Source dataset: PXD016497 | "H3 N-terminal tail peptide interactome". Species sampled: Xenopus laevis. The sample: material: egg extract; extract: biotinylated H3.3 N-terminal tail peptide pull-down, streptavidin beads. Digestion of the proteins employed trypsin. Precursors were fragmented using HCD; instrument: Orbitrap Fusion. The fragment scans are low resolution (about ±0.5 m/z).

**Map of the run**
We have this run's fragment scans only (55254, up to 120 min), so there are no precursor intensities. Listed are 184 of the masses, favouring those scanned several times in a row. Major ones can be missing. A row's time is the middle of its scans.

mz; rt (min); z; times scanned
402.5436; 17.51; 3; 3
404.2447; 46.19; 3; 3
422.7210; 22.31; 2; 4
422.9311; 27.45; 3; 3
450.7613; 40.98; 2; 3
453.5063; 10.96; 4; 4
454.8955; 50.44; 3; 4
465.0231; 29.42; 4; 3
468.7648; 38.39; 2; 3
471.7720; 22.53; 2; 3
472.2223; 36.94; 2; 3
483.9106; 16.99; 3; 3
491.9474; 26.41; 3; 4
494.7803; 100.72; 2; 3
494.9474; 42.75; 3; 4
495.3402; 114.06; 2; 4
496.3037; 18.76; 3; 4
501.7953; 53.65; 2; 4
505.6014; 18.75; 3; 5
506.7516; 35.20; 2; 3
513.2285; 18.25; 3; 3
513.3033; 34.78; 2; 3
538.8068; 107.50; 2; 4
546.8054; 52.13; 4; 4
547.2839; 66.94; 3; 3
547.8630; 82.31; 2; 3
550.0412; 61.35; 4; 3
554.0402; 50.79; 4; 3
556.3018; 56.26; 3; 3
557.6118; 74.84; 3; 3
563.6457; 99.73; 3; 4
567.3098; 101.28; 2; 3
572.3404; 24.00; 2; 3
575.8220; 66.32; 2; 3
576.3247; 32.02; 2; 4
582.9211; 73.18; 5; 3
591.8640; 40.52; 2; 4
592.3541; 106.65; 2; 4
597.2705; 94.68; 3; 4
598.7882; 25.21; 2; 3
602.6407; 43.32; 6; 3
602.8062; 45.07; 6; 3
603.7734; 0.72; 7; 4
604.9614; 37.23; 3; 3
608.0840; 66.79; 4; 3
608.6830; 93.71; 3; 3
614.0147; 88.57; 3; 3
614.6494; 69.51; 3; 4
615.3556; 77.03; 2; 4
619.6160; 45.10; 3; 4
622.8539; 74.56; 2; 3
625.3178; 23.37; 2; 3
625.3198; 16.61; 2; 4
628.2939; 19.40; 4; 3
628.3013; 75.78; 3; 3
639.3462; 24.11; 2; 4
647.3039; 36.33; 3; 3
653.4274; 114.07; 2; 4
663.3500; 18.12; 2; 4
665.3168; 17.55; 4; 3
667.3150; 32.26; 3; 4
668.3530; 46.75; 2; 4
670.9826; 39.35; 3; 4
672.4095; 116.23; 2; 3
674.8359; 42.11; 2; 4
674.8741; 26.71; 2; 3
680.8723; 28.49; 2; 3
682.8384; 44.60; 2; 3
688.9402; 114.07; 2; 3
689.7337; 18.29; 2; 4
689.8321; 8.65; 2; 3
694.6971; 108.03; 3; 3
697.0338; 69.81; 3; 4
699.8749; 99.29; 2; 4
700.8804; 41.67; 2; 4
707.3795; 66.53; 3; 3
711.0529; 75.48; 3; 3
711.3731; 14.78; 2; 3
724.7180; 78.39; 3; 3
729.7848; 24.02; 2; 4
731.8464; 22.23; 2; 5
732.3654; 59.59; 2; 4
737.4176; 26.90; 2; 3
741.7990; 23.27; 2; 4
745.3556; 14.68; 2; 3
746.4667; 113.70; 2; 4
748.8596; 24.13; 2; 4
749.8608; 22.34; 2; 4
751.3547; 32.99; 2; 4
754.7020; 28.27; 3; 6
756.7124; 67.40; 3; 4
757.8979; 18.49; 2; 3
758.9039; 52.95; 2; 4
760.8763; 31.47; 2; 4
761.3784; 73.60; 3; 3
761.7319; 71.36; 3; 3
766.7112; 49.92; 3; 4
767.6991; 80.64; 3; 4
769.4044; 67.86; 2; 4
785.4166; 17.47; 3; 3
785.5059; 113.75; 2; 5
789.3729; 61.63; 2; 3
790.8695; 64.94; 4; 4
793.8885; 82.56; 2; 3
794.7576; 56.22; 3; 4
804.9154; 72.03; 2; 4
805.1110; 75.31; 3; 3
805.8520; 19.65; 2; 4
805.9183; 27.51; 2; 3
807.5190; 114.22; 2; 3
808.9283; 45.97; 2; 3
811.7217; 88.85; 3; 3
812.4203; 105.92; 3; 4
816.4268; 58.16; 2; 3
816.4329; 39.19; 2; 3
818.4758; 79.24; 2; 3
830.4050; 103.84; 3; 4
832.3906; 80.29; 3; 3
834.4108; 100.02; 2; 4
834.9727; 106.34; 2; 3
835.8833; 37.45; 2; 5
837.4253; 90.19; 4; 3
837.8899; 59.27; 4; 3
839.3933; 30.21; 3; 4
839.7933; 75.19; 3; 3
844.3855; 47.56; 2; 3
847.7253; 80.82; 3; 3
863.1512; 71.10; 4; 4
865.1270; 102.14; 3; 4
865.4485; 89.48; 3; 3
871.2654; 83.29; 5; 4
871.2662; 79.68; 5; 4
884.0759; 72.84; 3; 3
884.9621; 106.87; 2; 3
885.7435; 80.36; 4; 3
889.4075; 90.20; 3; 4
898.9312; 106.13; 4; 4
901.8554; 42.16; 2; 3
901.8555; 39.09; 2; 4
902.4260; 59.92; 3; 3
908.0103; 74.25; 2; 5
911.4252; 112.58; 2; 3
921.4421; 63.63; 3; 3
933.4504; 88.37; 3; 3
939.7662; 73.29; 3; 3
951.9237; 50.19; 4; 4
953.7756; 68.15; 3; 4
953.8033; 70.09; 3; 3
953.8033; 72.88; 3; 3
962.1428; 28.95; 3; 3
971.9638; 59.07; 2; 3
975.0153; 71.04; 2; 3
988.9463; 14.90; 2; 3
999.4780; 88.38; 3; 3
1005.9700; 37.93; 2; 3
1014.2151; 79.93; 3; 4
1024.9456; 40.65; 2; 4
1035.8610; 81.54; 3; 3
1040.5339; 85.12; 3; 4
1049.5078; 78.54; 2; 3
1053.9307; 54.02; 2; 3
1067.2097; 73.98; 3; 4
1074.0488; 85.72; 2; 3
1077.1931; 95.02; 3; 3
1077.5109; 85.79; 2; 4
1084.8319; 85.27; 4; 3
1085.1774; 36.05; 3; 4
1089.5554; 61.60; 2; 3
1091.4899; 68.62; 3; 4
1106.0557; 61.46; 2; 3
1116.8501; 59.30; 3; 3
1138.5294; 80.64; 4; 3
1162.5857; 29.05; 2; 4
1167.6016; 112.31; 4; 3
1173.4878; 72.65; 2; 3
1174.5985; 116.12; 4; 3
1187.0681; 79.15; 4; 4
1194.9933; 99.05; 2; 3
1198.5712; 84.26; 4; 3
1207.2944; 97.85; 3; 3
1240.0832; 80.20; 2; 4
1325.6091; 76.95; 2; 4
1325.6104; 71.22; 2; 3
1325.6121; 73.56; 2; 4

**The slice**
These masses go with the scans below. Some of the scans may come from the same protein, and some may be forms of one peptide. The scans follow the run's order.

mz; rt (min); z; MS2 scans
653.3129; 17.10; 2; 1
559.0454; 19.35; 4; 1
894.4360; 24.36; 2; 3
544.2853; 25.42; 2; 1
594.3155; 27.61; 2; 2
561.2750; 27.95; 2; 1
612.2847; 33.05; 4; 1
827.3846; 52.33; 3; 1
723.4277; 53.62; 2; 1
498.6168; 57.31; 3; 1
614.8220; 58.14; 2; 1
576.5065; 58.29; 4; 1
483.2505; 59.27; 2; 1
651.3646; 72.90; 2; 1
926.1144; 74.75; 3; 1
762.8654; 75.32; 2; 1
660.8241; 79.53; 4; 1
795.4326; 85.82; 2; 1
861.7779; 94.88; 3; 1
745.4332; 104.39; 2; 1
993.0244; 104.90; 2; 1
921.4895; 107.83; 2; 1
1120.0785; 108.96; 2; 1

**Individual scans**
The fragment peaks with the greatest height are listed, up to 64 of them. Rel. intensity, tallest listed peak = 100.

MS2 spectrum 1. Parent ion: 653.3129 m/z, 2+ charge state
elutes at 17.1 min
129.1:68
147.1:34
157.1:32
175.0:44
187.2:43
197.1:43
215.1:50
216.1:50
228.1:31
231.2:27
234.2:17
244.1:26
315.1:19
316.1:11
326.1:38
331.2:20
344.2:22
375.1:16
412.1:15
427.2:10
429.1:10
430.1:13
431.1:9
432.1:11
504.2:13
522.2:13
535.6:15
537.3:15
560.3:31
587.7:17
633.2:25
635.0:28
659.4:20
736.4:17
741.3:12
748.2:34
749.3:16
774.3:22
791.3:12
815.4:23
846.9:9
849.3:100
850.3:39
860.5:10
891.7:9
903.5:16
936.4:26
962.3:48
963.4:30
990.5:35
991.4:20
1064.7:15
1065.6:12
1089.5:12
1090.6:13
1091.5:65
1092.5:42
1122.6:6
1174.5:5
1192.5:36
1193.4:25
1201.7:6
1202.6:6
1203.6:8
Marked peaks: 849.3 [y7], 1091.5 [y9], 215.1 [b2], 962.3 [y8], 175.0 [y1], 187.2 [a2], 197.1 [b2-H2O], 1092.5 [y9 isotope], 850.3 [y7 isotope], 326.1 [b3-H2O], 1192.5 [y10], 748.2 [y6], 157.1 [y1-H2O], 963.4 [y8 isotope], 633.2 [y5], 1193.4 [y10 isotope], 344.2 [b3], 774.3 [a7], 749.3 [y6 isotope], 375.1 [y3], 537.3 [y9-H2O++], 504.2 [y4], 429.1 [a4], 1174.5 [y10-H2O]
Best hit: ITELTDEEAER
ID confidence: 0.99
Source protein: Nuclear migration protein nudC (XELAEV_18015072mg, A0A974HVR8)

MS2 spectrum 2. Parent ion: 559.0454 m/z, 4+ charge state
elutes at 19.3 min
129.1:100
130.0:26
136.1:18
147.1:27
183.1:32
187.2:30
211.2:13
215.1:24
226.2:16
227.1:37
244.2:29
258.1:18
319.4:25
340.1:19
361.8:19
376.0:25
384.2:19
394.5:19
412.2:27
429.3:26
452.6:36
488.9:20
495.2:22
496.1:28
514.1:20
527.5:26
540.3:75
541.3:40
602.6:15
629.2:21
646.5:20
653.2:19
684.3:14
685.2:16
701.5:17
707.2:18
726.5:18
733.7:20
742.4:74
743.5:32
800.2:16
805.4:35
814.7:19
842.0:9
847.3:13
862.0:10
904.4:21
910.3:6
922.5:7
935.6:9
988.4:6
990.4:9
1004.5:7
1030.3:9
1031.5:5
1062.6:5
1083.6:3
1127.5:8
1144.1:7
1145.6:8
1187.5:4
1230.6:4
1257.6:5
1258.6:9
Marked peaks: 129.1 [a1 or y1-H2O], 540.3 [b5], 742.4 [y12++], 227.1 [b2-NH3], 244.2 [b2], 147.1 [y1], 412.2 [b4], 319.4 [b6++], 376.0 [b7++], 495.2 [y4], 629.2 [y10++], 488.9 [b9++], 384.2 [a4], 136.1 [Y immonium], 226.2 [b2-H2O], 602.6 [b11++], 847.3 [y14++], 1030.3 [y8 or y18-H2O++], 1127.5 [y9-NH3], 1257.6 [y10]
Best hit: RSPAKPLPELNEDYKNSFK
ID confidence: 0.99
Source protein: Lupus La protein homolog B (ssb-b, P28049)

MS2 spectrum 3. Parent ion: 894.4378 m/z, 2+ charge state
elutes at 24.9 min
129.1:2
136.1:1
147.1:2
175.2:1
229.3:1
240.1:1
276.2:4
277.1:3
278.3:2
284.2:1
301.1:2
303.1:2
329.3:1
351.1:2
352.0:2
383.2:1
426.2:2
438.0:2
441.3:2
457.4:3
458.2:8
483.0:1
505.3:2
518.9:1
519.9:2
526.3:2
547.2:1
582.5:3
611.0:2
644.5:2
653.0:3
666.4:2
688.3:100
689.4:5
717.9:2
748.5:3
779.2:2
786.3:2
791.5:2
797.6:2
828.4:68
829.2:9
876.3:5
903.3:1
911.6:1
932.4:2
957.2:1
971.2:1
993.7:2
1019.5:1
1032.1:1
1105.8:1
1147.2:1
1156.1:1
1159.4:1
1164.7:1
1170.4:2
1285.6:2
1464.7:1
Marked peaks: nothing assigned
Best hit: no reliable match

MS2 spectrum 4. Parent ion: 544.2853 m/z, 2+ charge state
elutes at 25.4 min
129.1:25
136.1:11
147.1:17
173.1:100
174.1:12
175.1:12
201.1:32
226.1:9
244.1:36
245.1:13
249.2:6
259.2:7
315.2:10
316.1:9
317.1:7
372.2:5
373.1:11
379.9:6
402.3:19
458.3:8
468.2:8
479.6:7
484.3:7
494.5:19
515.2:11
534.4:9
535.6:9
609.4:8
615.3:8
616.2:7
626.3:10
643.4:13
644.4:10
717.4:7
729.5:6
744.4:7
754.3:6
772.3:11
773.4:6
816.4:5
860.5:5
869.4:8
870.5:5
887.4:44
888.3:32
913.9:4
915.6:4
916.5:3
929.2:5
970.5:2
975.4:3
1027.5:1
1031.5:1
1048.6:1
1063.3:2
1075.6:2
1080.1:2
Marked peaks: 173.1 [a2], 887.4 [y8], 244.1 [y2], 201.1 [b2], 888.3 [y8 isotope], 129.1 [y1-H2O], 402.3 [y4], 147.1 [y1], 643.4 [y6], 515.2 [y5], 772.3 [y7], 315.2 [y3], 626.3 [y6-NH3], 316.1 [b3], 226.1 [y2-H2O], 869.4 [y8-H2O], 249.2 [y5-H2O++], 754.3 [y7-H2O], 816.4 [a8]
Best hit: SLDEQLSAPK
ID confidence: 0.99
Source protein: CCR4-NOT transcription complex subunit 1 isoform X1 (cnot1.S, A0A8J0V6Y7)

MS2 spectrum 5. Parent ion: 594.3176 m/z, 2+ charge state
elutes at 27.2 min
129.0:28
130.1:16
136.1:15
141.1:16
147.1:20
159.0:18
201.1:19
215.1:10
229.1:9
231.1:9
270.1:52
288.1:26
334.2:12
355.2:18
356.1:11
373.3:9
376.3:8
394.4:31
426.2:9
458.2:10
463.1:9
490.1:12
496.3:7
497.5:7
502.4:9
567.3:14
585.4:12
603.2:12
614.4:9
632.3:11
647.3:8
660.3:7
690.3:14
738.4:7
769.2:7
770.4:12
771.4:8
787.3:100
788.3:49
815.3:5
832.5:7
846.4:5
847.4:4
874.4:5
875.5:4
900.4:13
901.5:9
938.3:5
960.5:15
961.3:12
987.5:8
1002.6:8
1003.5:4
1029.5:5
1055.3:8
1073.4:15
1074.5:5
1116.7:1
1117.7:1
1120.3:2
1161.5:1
Marked peaks: 787.3 [y7], 270.1 [b3-H2O], 788.3 [y7 isotope], 394.4 [y7++], 129.0 [y1-H2O], 288.1 [b3], 147.1 [y1], 159.0 [b2], 141.1 [b2-H2O], 690.3 [y6], 900.4 [y8], 490.1 [y4], 603.2 [y5], 770.4 [y7-NH3], 231.1 [y2-NH3], 901.5 [y8 isotope], 1029.5 [y9]
Best hit: ASELPSLQNTK
ID confidence: 0.99
Source protein: Mitotic deacetylase-associated SANT domain protein isoform X1 (mideas.L, A0A8J0TLL8)

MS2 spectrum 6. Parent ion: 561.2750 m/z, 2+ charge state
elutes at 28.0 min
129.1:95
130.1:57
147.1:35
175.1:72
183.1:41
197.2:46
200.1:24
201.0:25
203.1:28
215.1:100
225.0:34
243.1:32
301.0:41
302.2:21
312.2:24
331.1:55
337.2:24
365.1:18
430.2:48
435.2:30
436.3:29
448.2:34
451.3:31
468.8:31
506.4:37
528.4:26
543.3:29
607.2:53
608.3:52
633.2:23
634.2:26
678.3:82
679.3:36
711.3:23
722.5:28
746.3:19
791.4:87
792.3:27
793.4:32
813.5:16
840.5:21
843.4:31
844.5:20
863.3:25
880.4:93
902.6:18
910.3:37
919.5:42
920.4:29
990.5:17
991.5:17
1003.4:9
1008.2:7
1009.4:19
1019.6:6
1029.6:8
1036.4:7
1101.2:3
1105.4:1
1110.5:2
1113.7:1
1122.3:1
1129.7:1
Marked peaks: 791.4 [y7], 678.3 [y6], 175.1 [y1 or a2], 331.1 [b3], 607.2 [y5], 919.5 [y8], 506.4 [y4], 679.3 [y6 isotope], 920.4 [y8 isotope], 203.1 [b2], 792.3 [y7 isotope], 990.5 [y9]
Best hit: MAQLATEMAR
ID confidence: 0.99
Source protein: Origin recognition complex subunit 2 (orc2, Q91628)

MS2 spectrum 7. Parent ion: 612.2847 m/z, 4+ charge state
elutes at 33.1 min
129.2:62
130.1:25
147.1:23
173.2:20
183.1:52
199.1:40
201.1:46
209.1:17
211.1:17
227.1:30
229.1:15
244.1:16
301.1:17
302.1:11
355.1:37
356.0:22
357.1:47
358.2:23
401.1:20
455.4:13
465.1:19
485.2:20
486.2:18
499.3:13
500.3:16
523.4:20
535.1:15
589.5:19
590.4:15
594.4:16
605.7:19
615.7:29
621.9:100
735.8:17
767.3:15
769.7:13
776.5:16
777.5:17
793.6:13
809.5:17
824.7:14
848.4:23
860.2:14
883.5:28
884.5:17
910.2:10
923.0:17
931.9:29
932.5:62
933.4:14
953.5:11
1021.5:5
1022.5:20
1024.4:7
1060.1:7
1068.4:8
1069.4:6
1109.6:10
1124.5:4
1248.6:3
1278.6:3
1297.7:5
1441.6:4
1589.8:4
Marked peaks: 621.9 [y16+++], 129.2 [y1-H2O], 201.1 [a2], 931.9 [y16++], 883.5 [y15++], 147.1 [y1], 1022.5 [b9], 523.4 [y4], 589.5 [y15+++], 923.0 [y16-H2O++], 211.1 [b2-H2O], 229.1 [b2], 767.3 [y6 or y20-H2O+++], 535.1 [y9++], 455.4 [b4], 953.5 [y8], 1109.6 [y19++], 1068.4 [y9], 1069.4 [y9 isotope], 1248.6 [b11-NH3], 1278.6 [y11-H2O]
Best hit: EVEPEPPEDKDLDADDETFKK
ID confidence: 0.99
Source protein: Eukaryotic translation initiation factor 2 subunit 2 (eif2s2.L, Q6Q4H9)

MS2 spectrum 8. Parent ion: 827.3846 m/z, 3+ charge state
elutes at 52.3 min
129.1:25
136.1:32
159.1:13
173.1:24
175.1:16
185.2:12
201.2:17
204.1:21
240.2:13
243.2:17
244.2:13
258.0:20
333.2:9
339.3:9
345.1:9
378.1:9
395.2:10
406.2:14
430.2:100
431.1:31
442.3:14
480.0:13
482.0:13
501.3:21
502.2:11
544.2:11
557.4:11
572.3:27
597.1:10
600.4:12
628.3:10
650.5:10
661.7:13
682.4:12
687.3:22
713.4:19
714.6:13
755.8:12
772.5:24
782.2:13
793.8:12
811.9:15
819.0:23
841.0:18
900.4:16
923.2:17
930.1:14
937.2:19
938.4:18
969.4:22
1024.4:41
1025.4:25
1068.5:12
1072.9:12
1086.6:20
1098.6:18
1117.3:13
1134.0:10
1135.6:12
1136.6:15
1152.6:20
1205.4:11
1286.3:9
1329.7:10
Marked peaks: 430.2 [y4], 1024.4 [y10], 136.1 [Y immonium], 431.1 [y4 isotope], 572.3 [y6], 1025.4 [y10 isotope], 129.1 [y1-H2O], 772.5 [b16++], 173.1 [a2], 969.4 [b11-H2O], 687.3 [y7], 204.1 [y2], 501.3 [y5], 1086.6 [b12], 258.0 [b3], 1152.6 [y11], 201.2 [b2], 900.4 [b10], 240.2 [b3-H2O], 1068.5 [y21++ or b12-H2O], 600.4 [b13++], 333.2 [y3], 345.1 [b4]
Best hit: SLGSDSPQGASVLEQSSYDAAPEGK
ID confidence: 0.99
Source protein: Forkhead box protein I2-A (foxi2-a, Q5NDM2)

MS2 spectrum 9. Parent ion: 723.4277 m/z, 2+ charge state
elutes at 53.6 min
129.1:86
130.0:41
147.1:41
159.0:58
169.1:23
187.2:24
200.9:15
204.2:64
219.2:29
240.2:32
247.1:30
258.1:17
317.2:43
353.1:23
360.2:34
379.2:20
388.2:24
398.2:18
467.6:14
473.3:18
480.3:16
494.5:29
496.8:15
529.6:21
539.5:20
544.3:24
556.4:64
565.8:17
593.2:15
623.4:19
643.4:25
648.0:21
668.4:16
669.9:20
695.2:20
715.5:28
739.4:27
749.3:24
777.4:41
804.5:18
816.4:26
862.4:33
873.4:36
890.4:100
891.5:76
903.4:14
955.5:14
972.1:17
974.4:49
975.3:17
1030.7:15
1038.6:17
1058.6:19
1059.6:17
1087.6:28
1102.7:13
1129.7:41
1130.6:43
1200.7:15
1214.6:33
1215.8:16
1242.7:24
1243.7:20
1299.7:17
Marked peaks: 890.4 [b8], 129.1 [a1], 204.2 [y2], 556.4 [y6], 317.2 [y3], 777.4 [b7], 147.1 [y1], 1129.7 [b11], 494.5 [b9++], 388.2 [y4], 187.2 [y2-NH3], 1242.7 [b12], 379.2 [a3], 1243.7 [b12 isotope], 1058.6 [b10], 1299.7 [b13]
Best hit: RYSALSVIPAALGK
ID confidence: 0.99
Source protein: Prostamide/prostaglandin F synthase (prxl2b, Q6AZG8)

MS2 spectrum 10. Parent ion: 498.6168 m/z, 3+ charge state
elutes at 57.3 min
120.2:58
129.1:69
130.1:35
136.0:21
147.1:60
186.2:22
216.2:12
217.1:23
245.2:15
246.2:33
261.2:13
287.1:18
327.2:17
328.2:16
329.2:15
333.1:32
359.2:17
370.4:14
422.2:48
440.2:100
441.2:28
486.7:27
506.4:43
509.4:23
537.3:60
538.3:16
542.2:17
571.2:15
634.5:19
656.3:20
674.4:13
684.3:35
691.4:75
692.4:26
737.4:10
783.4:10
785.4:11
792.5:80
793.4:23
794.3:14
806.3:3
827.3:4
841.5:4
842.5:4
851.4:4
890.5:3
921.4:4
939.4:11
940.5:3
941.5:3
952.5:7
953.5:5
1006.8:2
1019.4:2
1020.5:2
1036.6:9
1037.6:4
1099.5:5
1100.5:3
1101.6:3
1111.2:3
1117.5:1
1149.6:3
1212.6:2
Marked peaks: 440.2 [b4-H2O], 792.5 [y7], 691.4 [y6], 129.1 [y1-H2O], 537.3 [b5-H2O], 147.1 [y1], 120.2 [F immonium], 422.2 [b8-H2O++ or b8-NH3++], 506.4 [y4], 246.2 [y2], 692.4 [y6 isotope], 793.4 [y7 isotope], 217.1 [b2], 634.5 [y5], 327.2 [b3-H2O], 359.2 [y3], 785.4 [b7-H2O], 939.4 [y8], 1036.6 [y9], 1037.6 [y9 isotope], 921.4 [y8-H2O], 842.5 [b8-H2O], 940.5 [y8 isotope], 1149.6 [y10], 1117.5 [b10-H2O]
Best hit: ESKIPFTGQFLVK
ID confidence: 0.99
Source protein: Insulin-like growth factor 2 mRNA-binding protein 3-A (igf2bp3-a, O73932) (or a close relative)

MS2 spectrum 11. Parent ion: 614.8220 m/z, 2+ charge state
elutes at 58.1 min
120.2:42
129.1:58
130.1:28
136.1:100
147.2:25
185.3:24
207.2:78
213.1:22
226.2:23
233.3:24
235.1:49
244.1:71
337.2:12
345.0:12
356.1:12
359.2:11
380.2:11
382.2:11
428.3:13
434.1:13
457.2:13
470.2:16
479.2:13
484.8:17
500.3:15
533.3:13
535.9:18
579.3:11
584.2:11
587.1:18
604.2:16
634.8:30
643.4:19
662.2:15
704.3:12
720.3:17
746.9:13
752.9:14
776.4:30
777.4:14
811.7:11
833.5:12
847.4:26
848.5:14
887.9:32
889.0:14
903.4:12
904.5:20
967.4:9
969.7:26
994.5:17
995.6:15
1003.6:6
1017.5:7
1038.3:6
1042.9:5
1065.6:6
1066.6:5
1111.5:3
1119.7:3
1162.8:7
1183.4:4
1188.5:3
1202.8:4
Marked peaks: 207.2 [a2], 244.1 [y2], 129.1 [y1-H2O], 235.1 [b2], 120.2 [F immonium], 776.4 [y7], 847.4 [y8], 147.2 [y1], 226.2 [y2-H2O], 994.5 [y9], 662.2 [y6], 777.4 [y7 isotope], 848.5 [y8 isotope], 533.3 [y10++], 382.2 [b3], 967.4 [b9-H2O]
Best hit: YAFANFTAVPK
ID confidence: 0.99
Source protein: Tuberin (tsc2.L, A0A8J1LV85)

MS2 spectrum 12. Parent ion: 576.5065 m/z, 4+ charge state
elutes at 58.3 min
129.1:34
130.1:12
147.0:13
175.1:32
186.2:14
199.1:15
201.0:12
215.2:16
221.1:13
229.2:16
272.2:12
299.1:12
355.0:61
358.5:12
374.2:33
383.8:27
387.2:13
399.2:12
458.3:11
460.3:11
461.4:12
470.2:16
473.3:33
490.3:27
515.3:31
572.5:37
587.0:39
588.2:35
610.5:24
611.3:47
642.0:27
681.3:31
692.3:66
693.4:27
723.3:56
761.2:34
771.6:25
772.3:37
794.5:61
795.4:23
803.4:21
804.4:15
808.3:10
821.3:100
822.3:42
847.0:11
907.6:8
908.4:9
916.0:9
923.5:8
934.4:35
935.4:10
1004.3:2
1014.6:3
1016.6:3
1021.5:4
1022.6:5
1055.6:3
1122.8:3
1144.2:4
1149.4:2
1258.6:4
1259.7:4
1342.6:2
Marked peaks: 692.3 [b13++], 587.0 [b5], 772.3 [b15++], 374.2 [y3], 175.1 [y1], 515.3 [b15+++], 490.3 [b4], 610.5 [y11++], 229.2 [y2-NH3], 387.2 [b3], 358.5 [b6++], 907.6 [y17++], 1014.6 [y19-H2O++]
Best hit: QEECPKSPGKDPSGCEEQQAR
ID confidence: 0.90
Source protein: CCHC-type domain-containing protein (XELAEV_18034024mg, A0A974CLX5)

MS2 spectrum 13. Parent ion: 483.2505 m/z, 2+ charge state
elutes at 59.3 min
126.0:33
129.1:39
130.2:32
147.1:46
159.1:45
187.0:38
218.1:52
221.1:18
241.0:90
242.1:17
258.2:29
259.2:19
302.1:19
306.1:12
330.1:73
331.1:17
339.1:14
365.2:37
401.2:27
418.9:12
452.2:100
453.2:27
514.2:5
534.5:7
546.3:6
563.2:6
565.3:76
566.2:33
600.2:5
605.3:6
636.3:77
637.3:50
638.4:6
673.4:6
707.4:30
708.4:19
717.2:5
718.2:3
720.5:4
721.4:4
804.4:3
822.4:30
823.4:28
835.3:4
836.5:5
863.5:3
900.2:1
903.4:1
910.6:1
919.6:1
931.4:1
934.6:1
Marked peaks: 452.2 [y4], 241.0 [b2-H2O], 636.3 [y6], 565.3 [y5], 330.1 [b3], 218.1 [y2], 147.1 [y1], 129.1 [y1-H2O], 365.2 [y3], 566.2 [y5 isotope], 822.4 [y8], 707.4 [y7], 453.2 [y4 isotope], 401.2 [b4], 302.1 [a3], 514.2 [b5], 804.4 [y8-H2O]
Best hit: (ac)-TDAAISFAK
ID confidence: 0.99
Source protein: ADP/ATP translocase (slc25a5.L, Q9I9M9)

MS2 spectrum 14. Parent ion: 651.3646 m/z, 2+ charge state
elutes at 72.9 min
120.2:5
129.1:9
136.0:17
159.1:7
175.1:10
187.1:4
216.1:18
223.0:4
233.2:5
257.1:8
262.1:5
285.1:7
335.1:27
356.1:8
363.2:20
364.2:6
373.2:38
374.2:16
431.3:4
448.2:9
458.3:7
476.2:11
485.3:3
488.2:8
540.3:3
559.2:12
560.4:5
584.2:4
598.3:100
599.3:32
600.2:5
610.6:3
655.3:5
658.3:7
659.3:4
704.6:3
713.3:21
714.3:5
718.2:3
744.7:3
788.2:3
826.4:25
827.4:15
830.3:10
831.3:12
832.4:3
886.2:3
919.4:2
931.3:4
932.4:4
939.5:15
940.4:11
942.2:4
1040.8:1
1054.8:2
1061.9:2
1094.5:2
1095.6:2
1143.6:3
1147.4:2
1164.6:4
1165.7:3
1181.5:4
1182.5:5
Marked peaks: 598.3 [b6], 599.3 [b6 isotope], 826.4 [b9], 363.2 [y3], 827.4 [b9 isotope], 939.5 [b10], 476.2 [y4], 129.1 [y1-H2O], 159.1 [b2], 458.3 [y4-H2O], 364.2 [y3 isotope], 655.3 [b7], 233.2 [y2-NH3], 1143.6 [y11]
Best hit: SANILVGNGLICK
ID confidence: 0.25
Source protein: Tyrosine-protein kinase Fyn (fyn, P13406), if the peptide is right

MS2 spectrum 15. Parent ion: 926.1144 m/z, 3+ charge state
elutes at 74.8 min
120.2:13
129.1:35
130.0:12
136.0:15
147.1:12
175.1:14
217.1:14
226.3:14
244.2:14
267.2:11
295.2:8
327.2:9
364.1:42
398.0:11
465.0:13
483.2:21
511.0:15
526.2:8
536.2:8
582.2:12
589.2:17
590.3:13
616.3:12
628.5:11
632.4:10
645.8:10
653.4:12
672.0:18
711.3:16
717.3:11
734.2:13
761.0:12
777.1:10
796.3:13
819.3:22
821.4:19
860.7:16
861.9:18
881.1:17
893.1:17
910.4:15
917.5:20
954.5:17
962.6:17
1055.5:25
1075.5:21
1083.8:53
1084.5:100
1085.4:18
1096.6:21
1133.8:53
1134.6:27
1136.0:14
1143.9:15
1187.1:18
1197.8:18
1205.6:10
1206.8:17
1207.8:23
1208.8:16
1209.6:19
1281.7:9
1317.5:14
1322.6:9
Marked peaks: 1083.8 [y20++], 1133.8 [y21++], 364.1 [b3], 129.1 [y1-H2O], 1055.5 [b10], 1096.6 [y9], 1209.6 [y10], 962.6 [y17++], 244.2 [y2-NH3], 217.1 [b2], 120.2 [F immonium], 147.1 [y1], 1322.6 [y11]
Best hit: TDFFVGGESDAAEKLITQAFNHHNK
ID confidence: 0.99
Source protein: Nuclear migration protein nudC (XELAEV_18015072mg, A0A974HVR8)

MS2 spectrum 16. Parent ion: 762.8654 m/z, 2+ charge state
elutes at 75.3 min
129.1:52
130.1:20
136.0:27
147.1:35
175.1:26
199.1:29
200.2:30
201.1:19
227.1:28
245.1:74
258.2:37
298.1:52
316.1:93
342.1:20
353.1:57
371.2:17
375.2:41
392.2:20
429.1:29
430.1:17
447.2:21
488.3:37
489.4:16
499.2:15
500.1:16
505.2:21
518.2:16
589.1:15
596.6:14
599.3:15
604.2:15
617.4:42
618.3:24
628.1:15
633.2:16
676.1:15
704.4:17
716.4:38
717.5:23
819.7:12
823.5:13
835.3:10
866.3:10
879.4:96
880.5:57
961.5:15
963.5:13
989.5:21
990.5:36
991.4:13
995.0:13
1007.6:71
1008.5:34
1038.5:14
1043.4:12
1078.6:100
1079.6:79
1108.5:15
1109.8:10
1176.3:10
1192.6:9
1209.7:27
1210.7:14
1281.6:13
Marked peaks: 1078.6 [y9], 879.4 [y7], 316.1 [b3], 1079.6 [y9 isotope], 245.1 [b2], 1007.6 [y8], 880.5 [y7 isotope], 298.1 [b3-H2O], 129.1 [y1-H2O], 617.4 [y5], 375.2 [y3], 716.4 [y6], 488.3 [y4], 990.5 [y8-NH3], 147.1 [y1], 1008.5 [y8 isotope], 429.1 [b4-H2O], 227.1 [b2-H2O], 136.0 [Y immonium], 1209.7 [y10], 717.5 [y6 isotope], 447.2 [b4], 989.5 [y8-H2O], 489.4 [y4 isotope], 500.1 [b5-H2O], 518.2 [b5], 628.1 [b6-H2O], 599.3 [y5-H2O], 1210.7 [y10 isotope], 991.4 [y8-NH3 isotope], 1192.6 [y10-NH3]
Best hit: EDAMAQYVELVEK
ID confidence: 0.99
Source protein: Acyl-CoA-binding domain-containing protein 5 (dbi.S, Q6GND4)

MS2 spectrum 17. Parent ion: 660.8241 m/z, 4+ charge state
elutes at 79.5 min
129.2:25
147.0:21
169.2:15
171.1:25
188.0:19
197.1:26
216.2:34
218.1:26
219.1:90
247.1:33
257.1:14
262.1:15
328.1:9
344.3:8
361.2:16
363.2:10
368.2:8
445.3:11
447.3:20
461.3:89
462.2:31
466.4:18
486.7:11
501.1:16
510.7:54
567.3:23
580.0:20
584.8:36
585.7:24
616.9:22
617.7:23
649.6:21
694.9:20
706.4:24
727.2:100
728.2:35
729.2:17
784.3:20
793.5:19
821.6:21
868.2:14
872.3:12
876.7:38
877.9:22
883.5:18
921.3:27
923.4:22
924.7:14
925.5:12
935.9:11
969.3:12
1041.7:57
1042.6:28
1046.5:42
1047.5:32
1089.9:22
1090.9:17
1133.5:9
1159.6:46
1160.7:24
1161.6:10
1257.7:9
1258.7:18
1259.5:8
Marked peaks: 727.2 [y19+++], 219.1 [a2], 1041.7 [y18++], 1159.6 [y10], 1046.5 [y9], 247.1 [b2], 1047.5 [y9 isotope], 218.1 [y2], 1160.7 [y10 isotope], 147.0 [y1], 821.6 [y14++], 694.9 [y18+++], 883.5 [y8], 1258.7 [y11], 361.2 [b3], 445.3 [y4], 935.9 [y16++], 1259.5 [y11 isotope], 344.3 [b3-NH3]
Best hit: VFNTPPDDLDMHVIYDVSHNIAK
ID confidence: 0.99
Source protein: RNA-splicing ligase RtcB homolog (rtcb.L, Q05AW6)

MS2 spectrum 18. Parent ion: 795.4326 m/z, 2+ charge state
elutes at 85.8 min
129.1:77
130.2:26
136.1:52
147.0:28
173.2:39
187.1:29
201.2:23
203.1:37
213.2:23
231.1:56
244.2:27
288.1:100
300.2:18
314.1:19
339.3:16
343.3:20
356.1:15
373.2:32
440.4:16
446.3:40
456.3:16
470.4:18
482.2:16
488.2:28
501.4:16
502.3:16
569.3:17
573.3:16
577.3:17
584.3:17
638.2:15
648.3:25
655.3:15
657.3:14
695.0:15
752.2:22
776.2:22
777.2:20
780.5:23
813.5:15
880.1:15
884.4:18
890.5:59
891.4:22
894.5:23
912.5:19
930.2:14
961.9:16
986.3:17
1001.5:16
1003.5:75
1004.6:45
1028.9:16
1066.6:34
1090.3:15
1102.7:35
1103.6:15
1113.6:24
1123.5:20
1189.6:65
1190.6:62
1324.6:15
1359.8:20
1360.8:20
Marked peaks: 288.1 [b3], 129.1 [y1-H2O], 1003.5 [y9], 1189.6 [y11], 1190.6 [y11 isotope], 890.5 [y8], 231.1 [b2], 1004.6 [y9 isotope], 446.3 [y4], 203.1 [a2], 1102.7 [y10], 373.2 [a4], 488.2 [b5], 147.0 [y1], 648.3 [y6], 891.4 [y8 isotope], 1360.8 [y13 isotope], 1359.8 [y13], 569.3 [b6-H2O], 577.3 [y5], 1103.6 [y10 isotope]
Best hit: TEGLSVLNQAMSVIK
ID confidence: 0.99
Source protein: Eukaryotic translation initiation factor 2 subunit 1 (eif2s1, Q7ZTK4)

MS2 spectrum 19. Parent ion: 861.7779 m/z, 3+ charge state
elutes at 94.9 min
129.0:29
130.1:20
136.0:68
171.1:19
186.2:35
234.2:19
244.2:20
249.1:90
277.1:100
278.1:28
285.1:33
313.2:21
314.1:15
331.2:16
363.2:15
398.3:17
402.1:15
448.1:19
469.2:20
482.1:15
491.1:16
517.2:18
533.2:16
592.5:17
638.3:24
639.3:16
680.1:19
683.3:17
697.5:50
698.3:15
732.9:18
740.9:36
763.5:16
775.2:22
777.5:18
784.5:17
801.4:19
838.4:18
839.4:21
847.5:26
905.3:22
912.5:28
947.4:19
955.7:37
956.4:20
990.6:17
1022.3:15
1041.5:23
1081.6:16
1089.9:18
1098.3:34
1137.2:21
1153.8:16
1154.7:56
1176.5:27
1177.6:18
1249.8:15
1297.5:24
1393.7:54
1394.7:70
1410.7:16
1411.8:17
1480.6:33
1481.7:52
Marked peaks: 277.1 [b2], 249.1 [a2], 136.0 [Y immonium], 1393.7 [y12], 697.5 [y12++], 955.7 [y17++], 740.9 [y13++], 1480.6 [y13], 129.0 [y1-H2O], 847.5 [y15++], 638.3 [y5], 234.2 [y2], 838.4 [y7], 491.1 [y4], 533.2 [a5], 363.2 [y3]
Best hit: LYIGNLSENVSPTDLESLFKESK
ID confidence: 0.90
Source protein: Insulin-like growth factor 2 mRNA-binding protein 3-A (igf2bp3-a, O73932)

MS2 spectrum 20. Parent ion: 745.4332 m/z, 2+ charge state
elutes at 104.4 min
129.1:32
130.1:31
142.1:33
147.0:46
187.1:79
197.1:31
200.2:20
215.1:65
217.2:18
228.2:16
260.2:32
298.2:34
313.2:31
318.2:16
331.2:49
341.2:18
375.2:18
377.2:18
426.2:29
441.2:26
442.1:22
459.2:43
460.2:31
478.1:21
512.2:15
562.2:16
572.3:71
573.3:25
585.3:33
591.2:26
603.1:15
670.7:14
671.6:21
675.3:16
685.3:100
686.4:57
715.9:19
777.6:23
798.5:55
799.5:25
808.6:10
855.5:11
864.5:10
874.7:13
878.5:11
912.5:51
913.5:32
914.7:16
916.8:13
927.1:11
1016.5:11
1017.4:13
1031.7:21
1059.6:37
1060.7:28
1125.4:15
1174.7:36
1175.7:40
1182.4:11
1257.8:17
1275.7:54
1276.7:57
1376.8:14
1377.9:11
Marked peaks: 685.3 [y6], 187.1 [a2], 572.3 [y5], 215.1 [b2], 686.4 [y6 isotope], 798.5 [y7], 1275.7 [y11], 912.5 [y8], 331.2 [y3], 147.0 [y1], 459.2 [y4], 1059.6 [y9], 1174.7 [y10], 298.2 [b3-H2O], 260.2 [y2], 913.5 [y8 isotope], 129.1 [y1-H2O], 197.1 [b2-H2O], 313.2 [y3-H2O], 1060.7 [y9 isotope], 441.2 [y4-H2O], 573.3 [y5 isotope], 799.5 [y7 isotope], 1257.8 [y11-H2O], 675.3 [b6-NH3], 1376.8 [y12], 1377.9 [y12 isotope]
Best hit: LTTDFNIILQALK
ID confidence: 0.99
Source protein: Lupus La protein homolog B (ssb-b, P28049)

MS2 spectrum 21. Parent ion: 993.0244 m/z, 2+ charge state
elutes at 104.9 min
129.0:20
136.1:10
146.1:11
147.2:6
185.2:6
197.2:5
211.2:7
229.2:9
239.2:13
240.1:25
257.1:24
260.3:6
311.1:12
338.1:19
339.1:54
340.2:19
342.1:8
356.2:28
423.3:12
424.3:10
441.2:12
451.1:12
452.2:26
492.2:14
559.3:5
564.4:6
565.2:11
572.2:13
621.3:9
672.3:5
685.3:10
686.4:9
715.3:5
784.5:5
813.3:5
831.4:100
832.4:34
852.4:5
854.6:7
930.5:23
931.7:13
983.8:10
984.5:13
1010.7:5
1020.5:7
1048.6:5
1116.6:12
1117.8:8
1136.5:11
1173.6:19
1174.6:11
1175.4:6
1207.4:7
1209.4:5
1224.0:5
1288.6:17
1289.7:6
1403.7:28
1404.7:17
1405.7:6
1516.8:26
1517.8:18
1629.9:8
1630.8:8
Marked peaks: 831.4 [y7], 339.1 [b3-NH3], 832.4 [y7 isotope], 1403.7 [y12], 356.2 [b3], 452.2 [b4-NH3], 1516.8 [y13], 240.1 [b2-NH3], 257.1 [b2], 930.5 [y8], 129.0 [y1-H2O], 338.1 [b3-H2O], 1173.6 [y10], 1517.8 [y13 isotope], 1404.7 [y12 isotope], 1288.6 [y11], 492.2 [y4], 931.7 [y8 isotope], 239.2 [b2-H2O], 1116.6 [y9], 441.2 [a4], 1136.5 [b10-H2O], 565.2 [b5-NH3], 1174.6 [y10 isotope], 621.3 [y5], 229.2 [a2], 1630.8 [y14 isotope], 1629.9 [y14], 1117.8 [y9 isotope], 260.3 [y2], 1289.7 [y11 isotope], 564.4 [b5-H2O], 784.5 [a7], 559.3 [y9++], 852.4 [b8-NH3]
Best hit: QQVLLDDGWVPLETMIK
ID confidence: 0.99
Source protein: Lupus La protein homolog B (ssb-b, P28049) (or a close relative)

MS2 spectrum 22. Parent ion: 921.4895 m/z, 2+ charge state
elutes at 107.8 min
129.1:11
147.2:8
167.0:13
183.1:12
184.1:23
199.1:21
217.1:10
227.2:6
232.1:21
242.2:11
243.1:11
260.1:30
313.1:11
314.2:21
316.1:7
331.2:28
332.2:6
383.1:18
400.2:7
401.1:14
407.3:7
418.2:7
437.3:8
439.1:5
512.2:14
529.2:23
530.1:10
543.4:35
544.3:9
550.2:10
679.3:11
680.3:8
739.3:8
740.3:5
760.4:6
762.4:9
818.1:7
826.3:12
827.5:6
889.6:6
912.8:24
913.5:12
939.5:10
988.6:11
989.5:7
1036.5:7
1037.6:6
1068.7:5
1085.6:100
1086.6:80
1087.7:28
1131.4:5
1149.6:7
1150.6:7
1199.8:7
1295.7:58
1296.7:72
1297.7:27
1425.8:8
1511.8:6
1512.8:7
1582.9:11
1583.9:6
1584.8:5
Marked peaks: 1085.6 [y9], 1086.6 [y9 isotope], 1295.7 [y11], 543.4 [y9++], 260.1 [b2 or y2], 331.2 [b3], 912.8 [prec-H2O++], 529.2 [b5-H2O], 314.2 [b3-NH3], 232.1 [a2], 401.1 [b4-NH3], 243.1 [b2-NH3 or y2-NH3], 988.6 [y8], 313.1 [b3-H2O], 242.2 [y2-H2O or b2-H2O], 1582.9 [y14], 129.1 [y1-H2O], 762.4 [y6], 739.3 [b7-H2O], 147.2 [y1], 989.5 [y8 isotope], 407.3 [y3], 400.2 [b4-H2O], 418.2 [b4], 1512.8 [y13 isotope], 1511.8 [y13], 1583.9 [y14 isotope], 1068.7 [y9-NH3]
Best hit: QMASEPLPPELLEFLK
ID confidence: 0.99
Source protein: glutathione transferase (gstt1.L, Q6INS0)

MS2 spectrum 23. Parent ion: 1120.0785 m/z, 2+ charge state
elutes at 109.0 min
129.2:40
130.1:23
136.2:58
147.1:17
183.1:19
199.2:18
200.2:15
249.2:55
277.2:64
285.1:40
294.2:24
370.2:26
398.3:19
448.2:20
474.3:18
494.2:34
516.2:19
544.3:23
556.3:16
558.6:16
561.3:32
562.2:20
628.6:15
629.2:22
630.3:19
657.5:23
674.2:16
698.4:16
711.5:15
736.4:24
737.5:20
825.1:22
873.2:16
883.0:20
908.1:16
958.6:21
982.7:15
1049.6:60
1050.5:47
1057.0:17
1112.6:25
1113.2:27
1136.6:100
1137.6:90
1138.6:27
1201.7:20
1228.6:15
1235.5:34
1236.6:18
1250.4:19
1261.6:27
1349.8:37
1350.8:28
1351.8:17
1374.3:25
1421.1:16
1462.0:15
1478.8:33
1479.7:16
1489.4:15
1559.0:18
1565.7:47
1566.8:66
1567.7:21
Against scan 19, the neutral mass is about 344.17 Da lighter. The peaks in common include scan 19's b2. Shifted by that mass: that scan's y4 to 147.1 (y1 here), y5 to 294.2 (y2 here), y7 to 494.2 (y4 here), y12 to 1049.6 (y9 here), y13 to 1136.6 (y10 here).
Marked peaks: 1136.6 [y10], 1137.6 [y10 isotope], 277.2 [b2], 1049.6 [y9], 136.2 [Y immonium], 249.2 [a2], 1565.7 [y14], 1050.5 [y9 isotope], 129.2 [y1-H2O], 1349.8 [y12], 1235.5 [y11], 494.2 [y4], 1478.8 [y13], 561.3 [b5], 1350.8 [y12 isotope], 294.2 [y2], 736.4 [y6], 544.3 [b5-NH3], 657.5 [b6-NH3], 1236.6 [y11 isotope], 147.1 [y1], 1479.7 [y13 isotope]
Best hit: LYIGNLSENVSPTDLESLFK
ID confidence: 0.99
Source protein: Insulin-like growth factor 2 mRNA-binding protein 3-A (igf2bp3-a, O73932)

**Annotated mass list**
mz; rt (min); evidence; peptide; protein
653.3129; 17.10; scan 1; ITELTDEEAER; Nuclear migration protein nudC (A0A974HVR8)
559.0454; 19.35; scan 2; RSPAKPLPELNEDYKNSFK; ssb-b
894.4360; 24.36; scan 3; not assigned; -
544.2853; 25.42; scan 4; SLDEQLSAPK; cnot1.S
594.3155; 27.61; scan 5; ASELPSLQNTK; mideas.L
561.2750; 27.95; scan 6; MAQLATEMAR; orc2
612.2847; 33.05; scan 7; EVEPEPPEDKDLDADDETFKK; eif2s2.L
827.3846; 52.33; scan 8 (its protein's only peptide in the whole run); SLGSDSPQGASVLEQSSYDAAPEGK; foxi2-a (rests on one peptide)
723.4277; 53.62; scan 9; RYSALSVIPAALGK; prxl2b
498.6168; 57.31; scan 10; ESKIPFTGQFLVK; igf2bp3-a (or a close relative)
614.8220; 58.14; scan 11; YAFANFTAVPK; tsc2.L
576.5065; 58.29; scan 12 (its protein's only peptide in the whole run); QEECPKSPGKDPSGCEEQQAR; CCHC-type domain-containing protein (A0A974CLX5) (rests on one peptide)
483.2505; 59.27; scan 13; (ac)-TDAAISFAK; slc25a5.L
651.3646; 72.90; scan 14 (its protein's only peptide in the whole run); SANILVGNGLICK (only a guess); fyn, if the peptide is right (rests on one peptide)
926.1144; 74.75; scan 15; TDFFVGGESDAAEKLITQAFNHHNK; Nuclear migration protein nudC (A0A974HVR8)
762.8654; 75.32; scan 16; EDAMAQYVELVEK; dbi.S
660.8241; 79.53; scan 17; VFNTPPDDLDMHVIYDVSHNIAK; rtcb.L
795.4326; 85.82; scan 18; TEGLSVLNQAMSVIK; eif2s1
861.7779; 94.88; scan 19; LYIGNLSENVSPTDLESLFKESK; igf2bp3-a
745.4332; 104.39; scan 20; LTTDFNIILQALK; ssb-b
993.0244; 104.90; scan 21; QQVLLDDGWVPLETMIK; ssb-b (or a close relative)
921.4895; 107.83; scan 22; QMASEPLPPELLEFLK; gstt1.L
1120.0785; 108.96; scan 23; LYIGNLSENVSPTDLESLFK; igf2bp3-a

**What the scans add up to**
- Scans 1 and 15: 2 peptides of Nuclear migration protein nudC (XELAEV_18015072mg, A0A974HVR8). These scans cover residues 84-108 and 145-155 of its 371 residues.
- Scans 2, 20 and 21: 3 peptides of Lupus La protein homolog B (ssb-b, P28049). These scans cover residues 37-53, 60-72 and 90-108 of its 427 residues. 1 of the peptides could also come from a close relative.
- Scans 10, 19 and 23: 3 peptides of Insulin-like growth factor 2 mRNA-binding protein 3-A (igf2bp3-a, O73932). These scans cover residues 4-36 of its 594 residues. 1 of the peptides could also come from a close relative.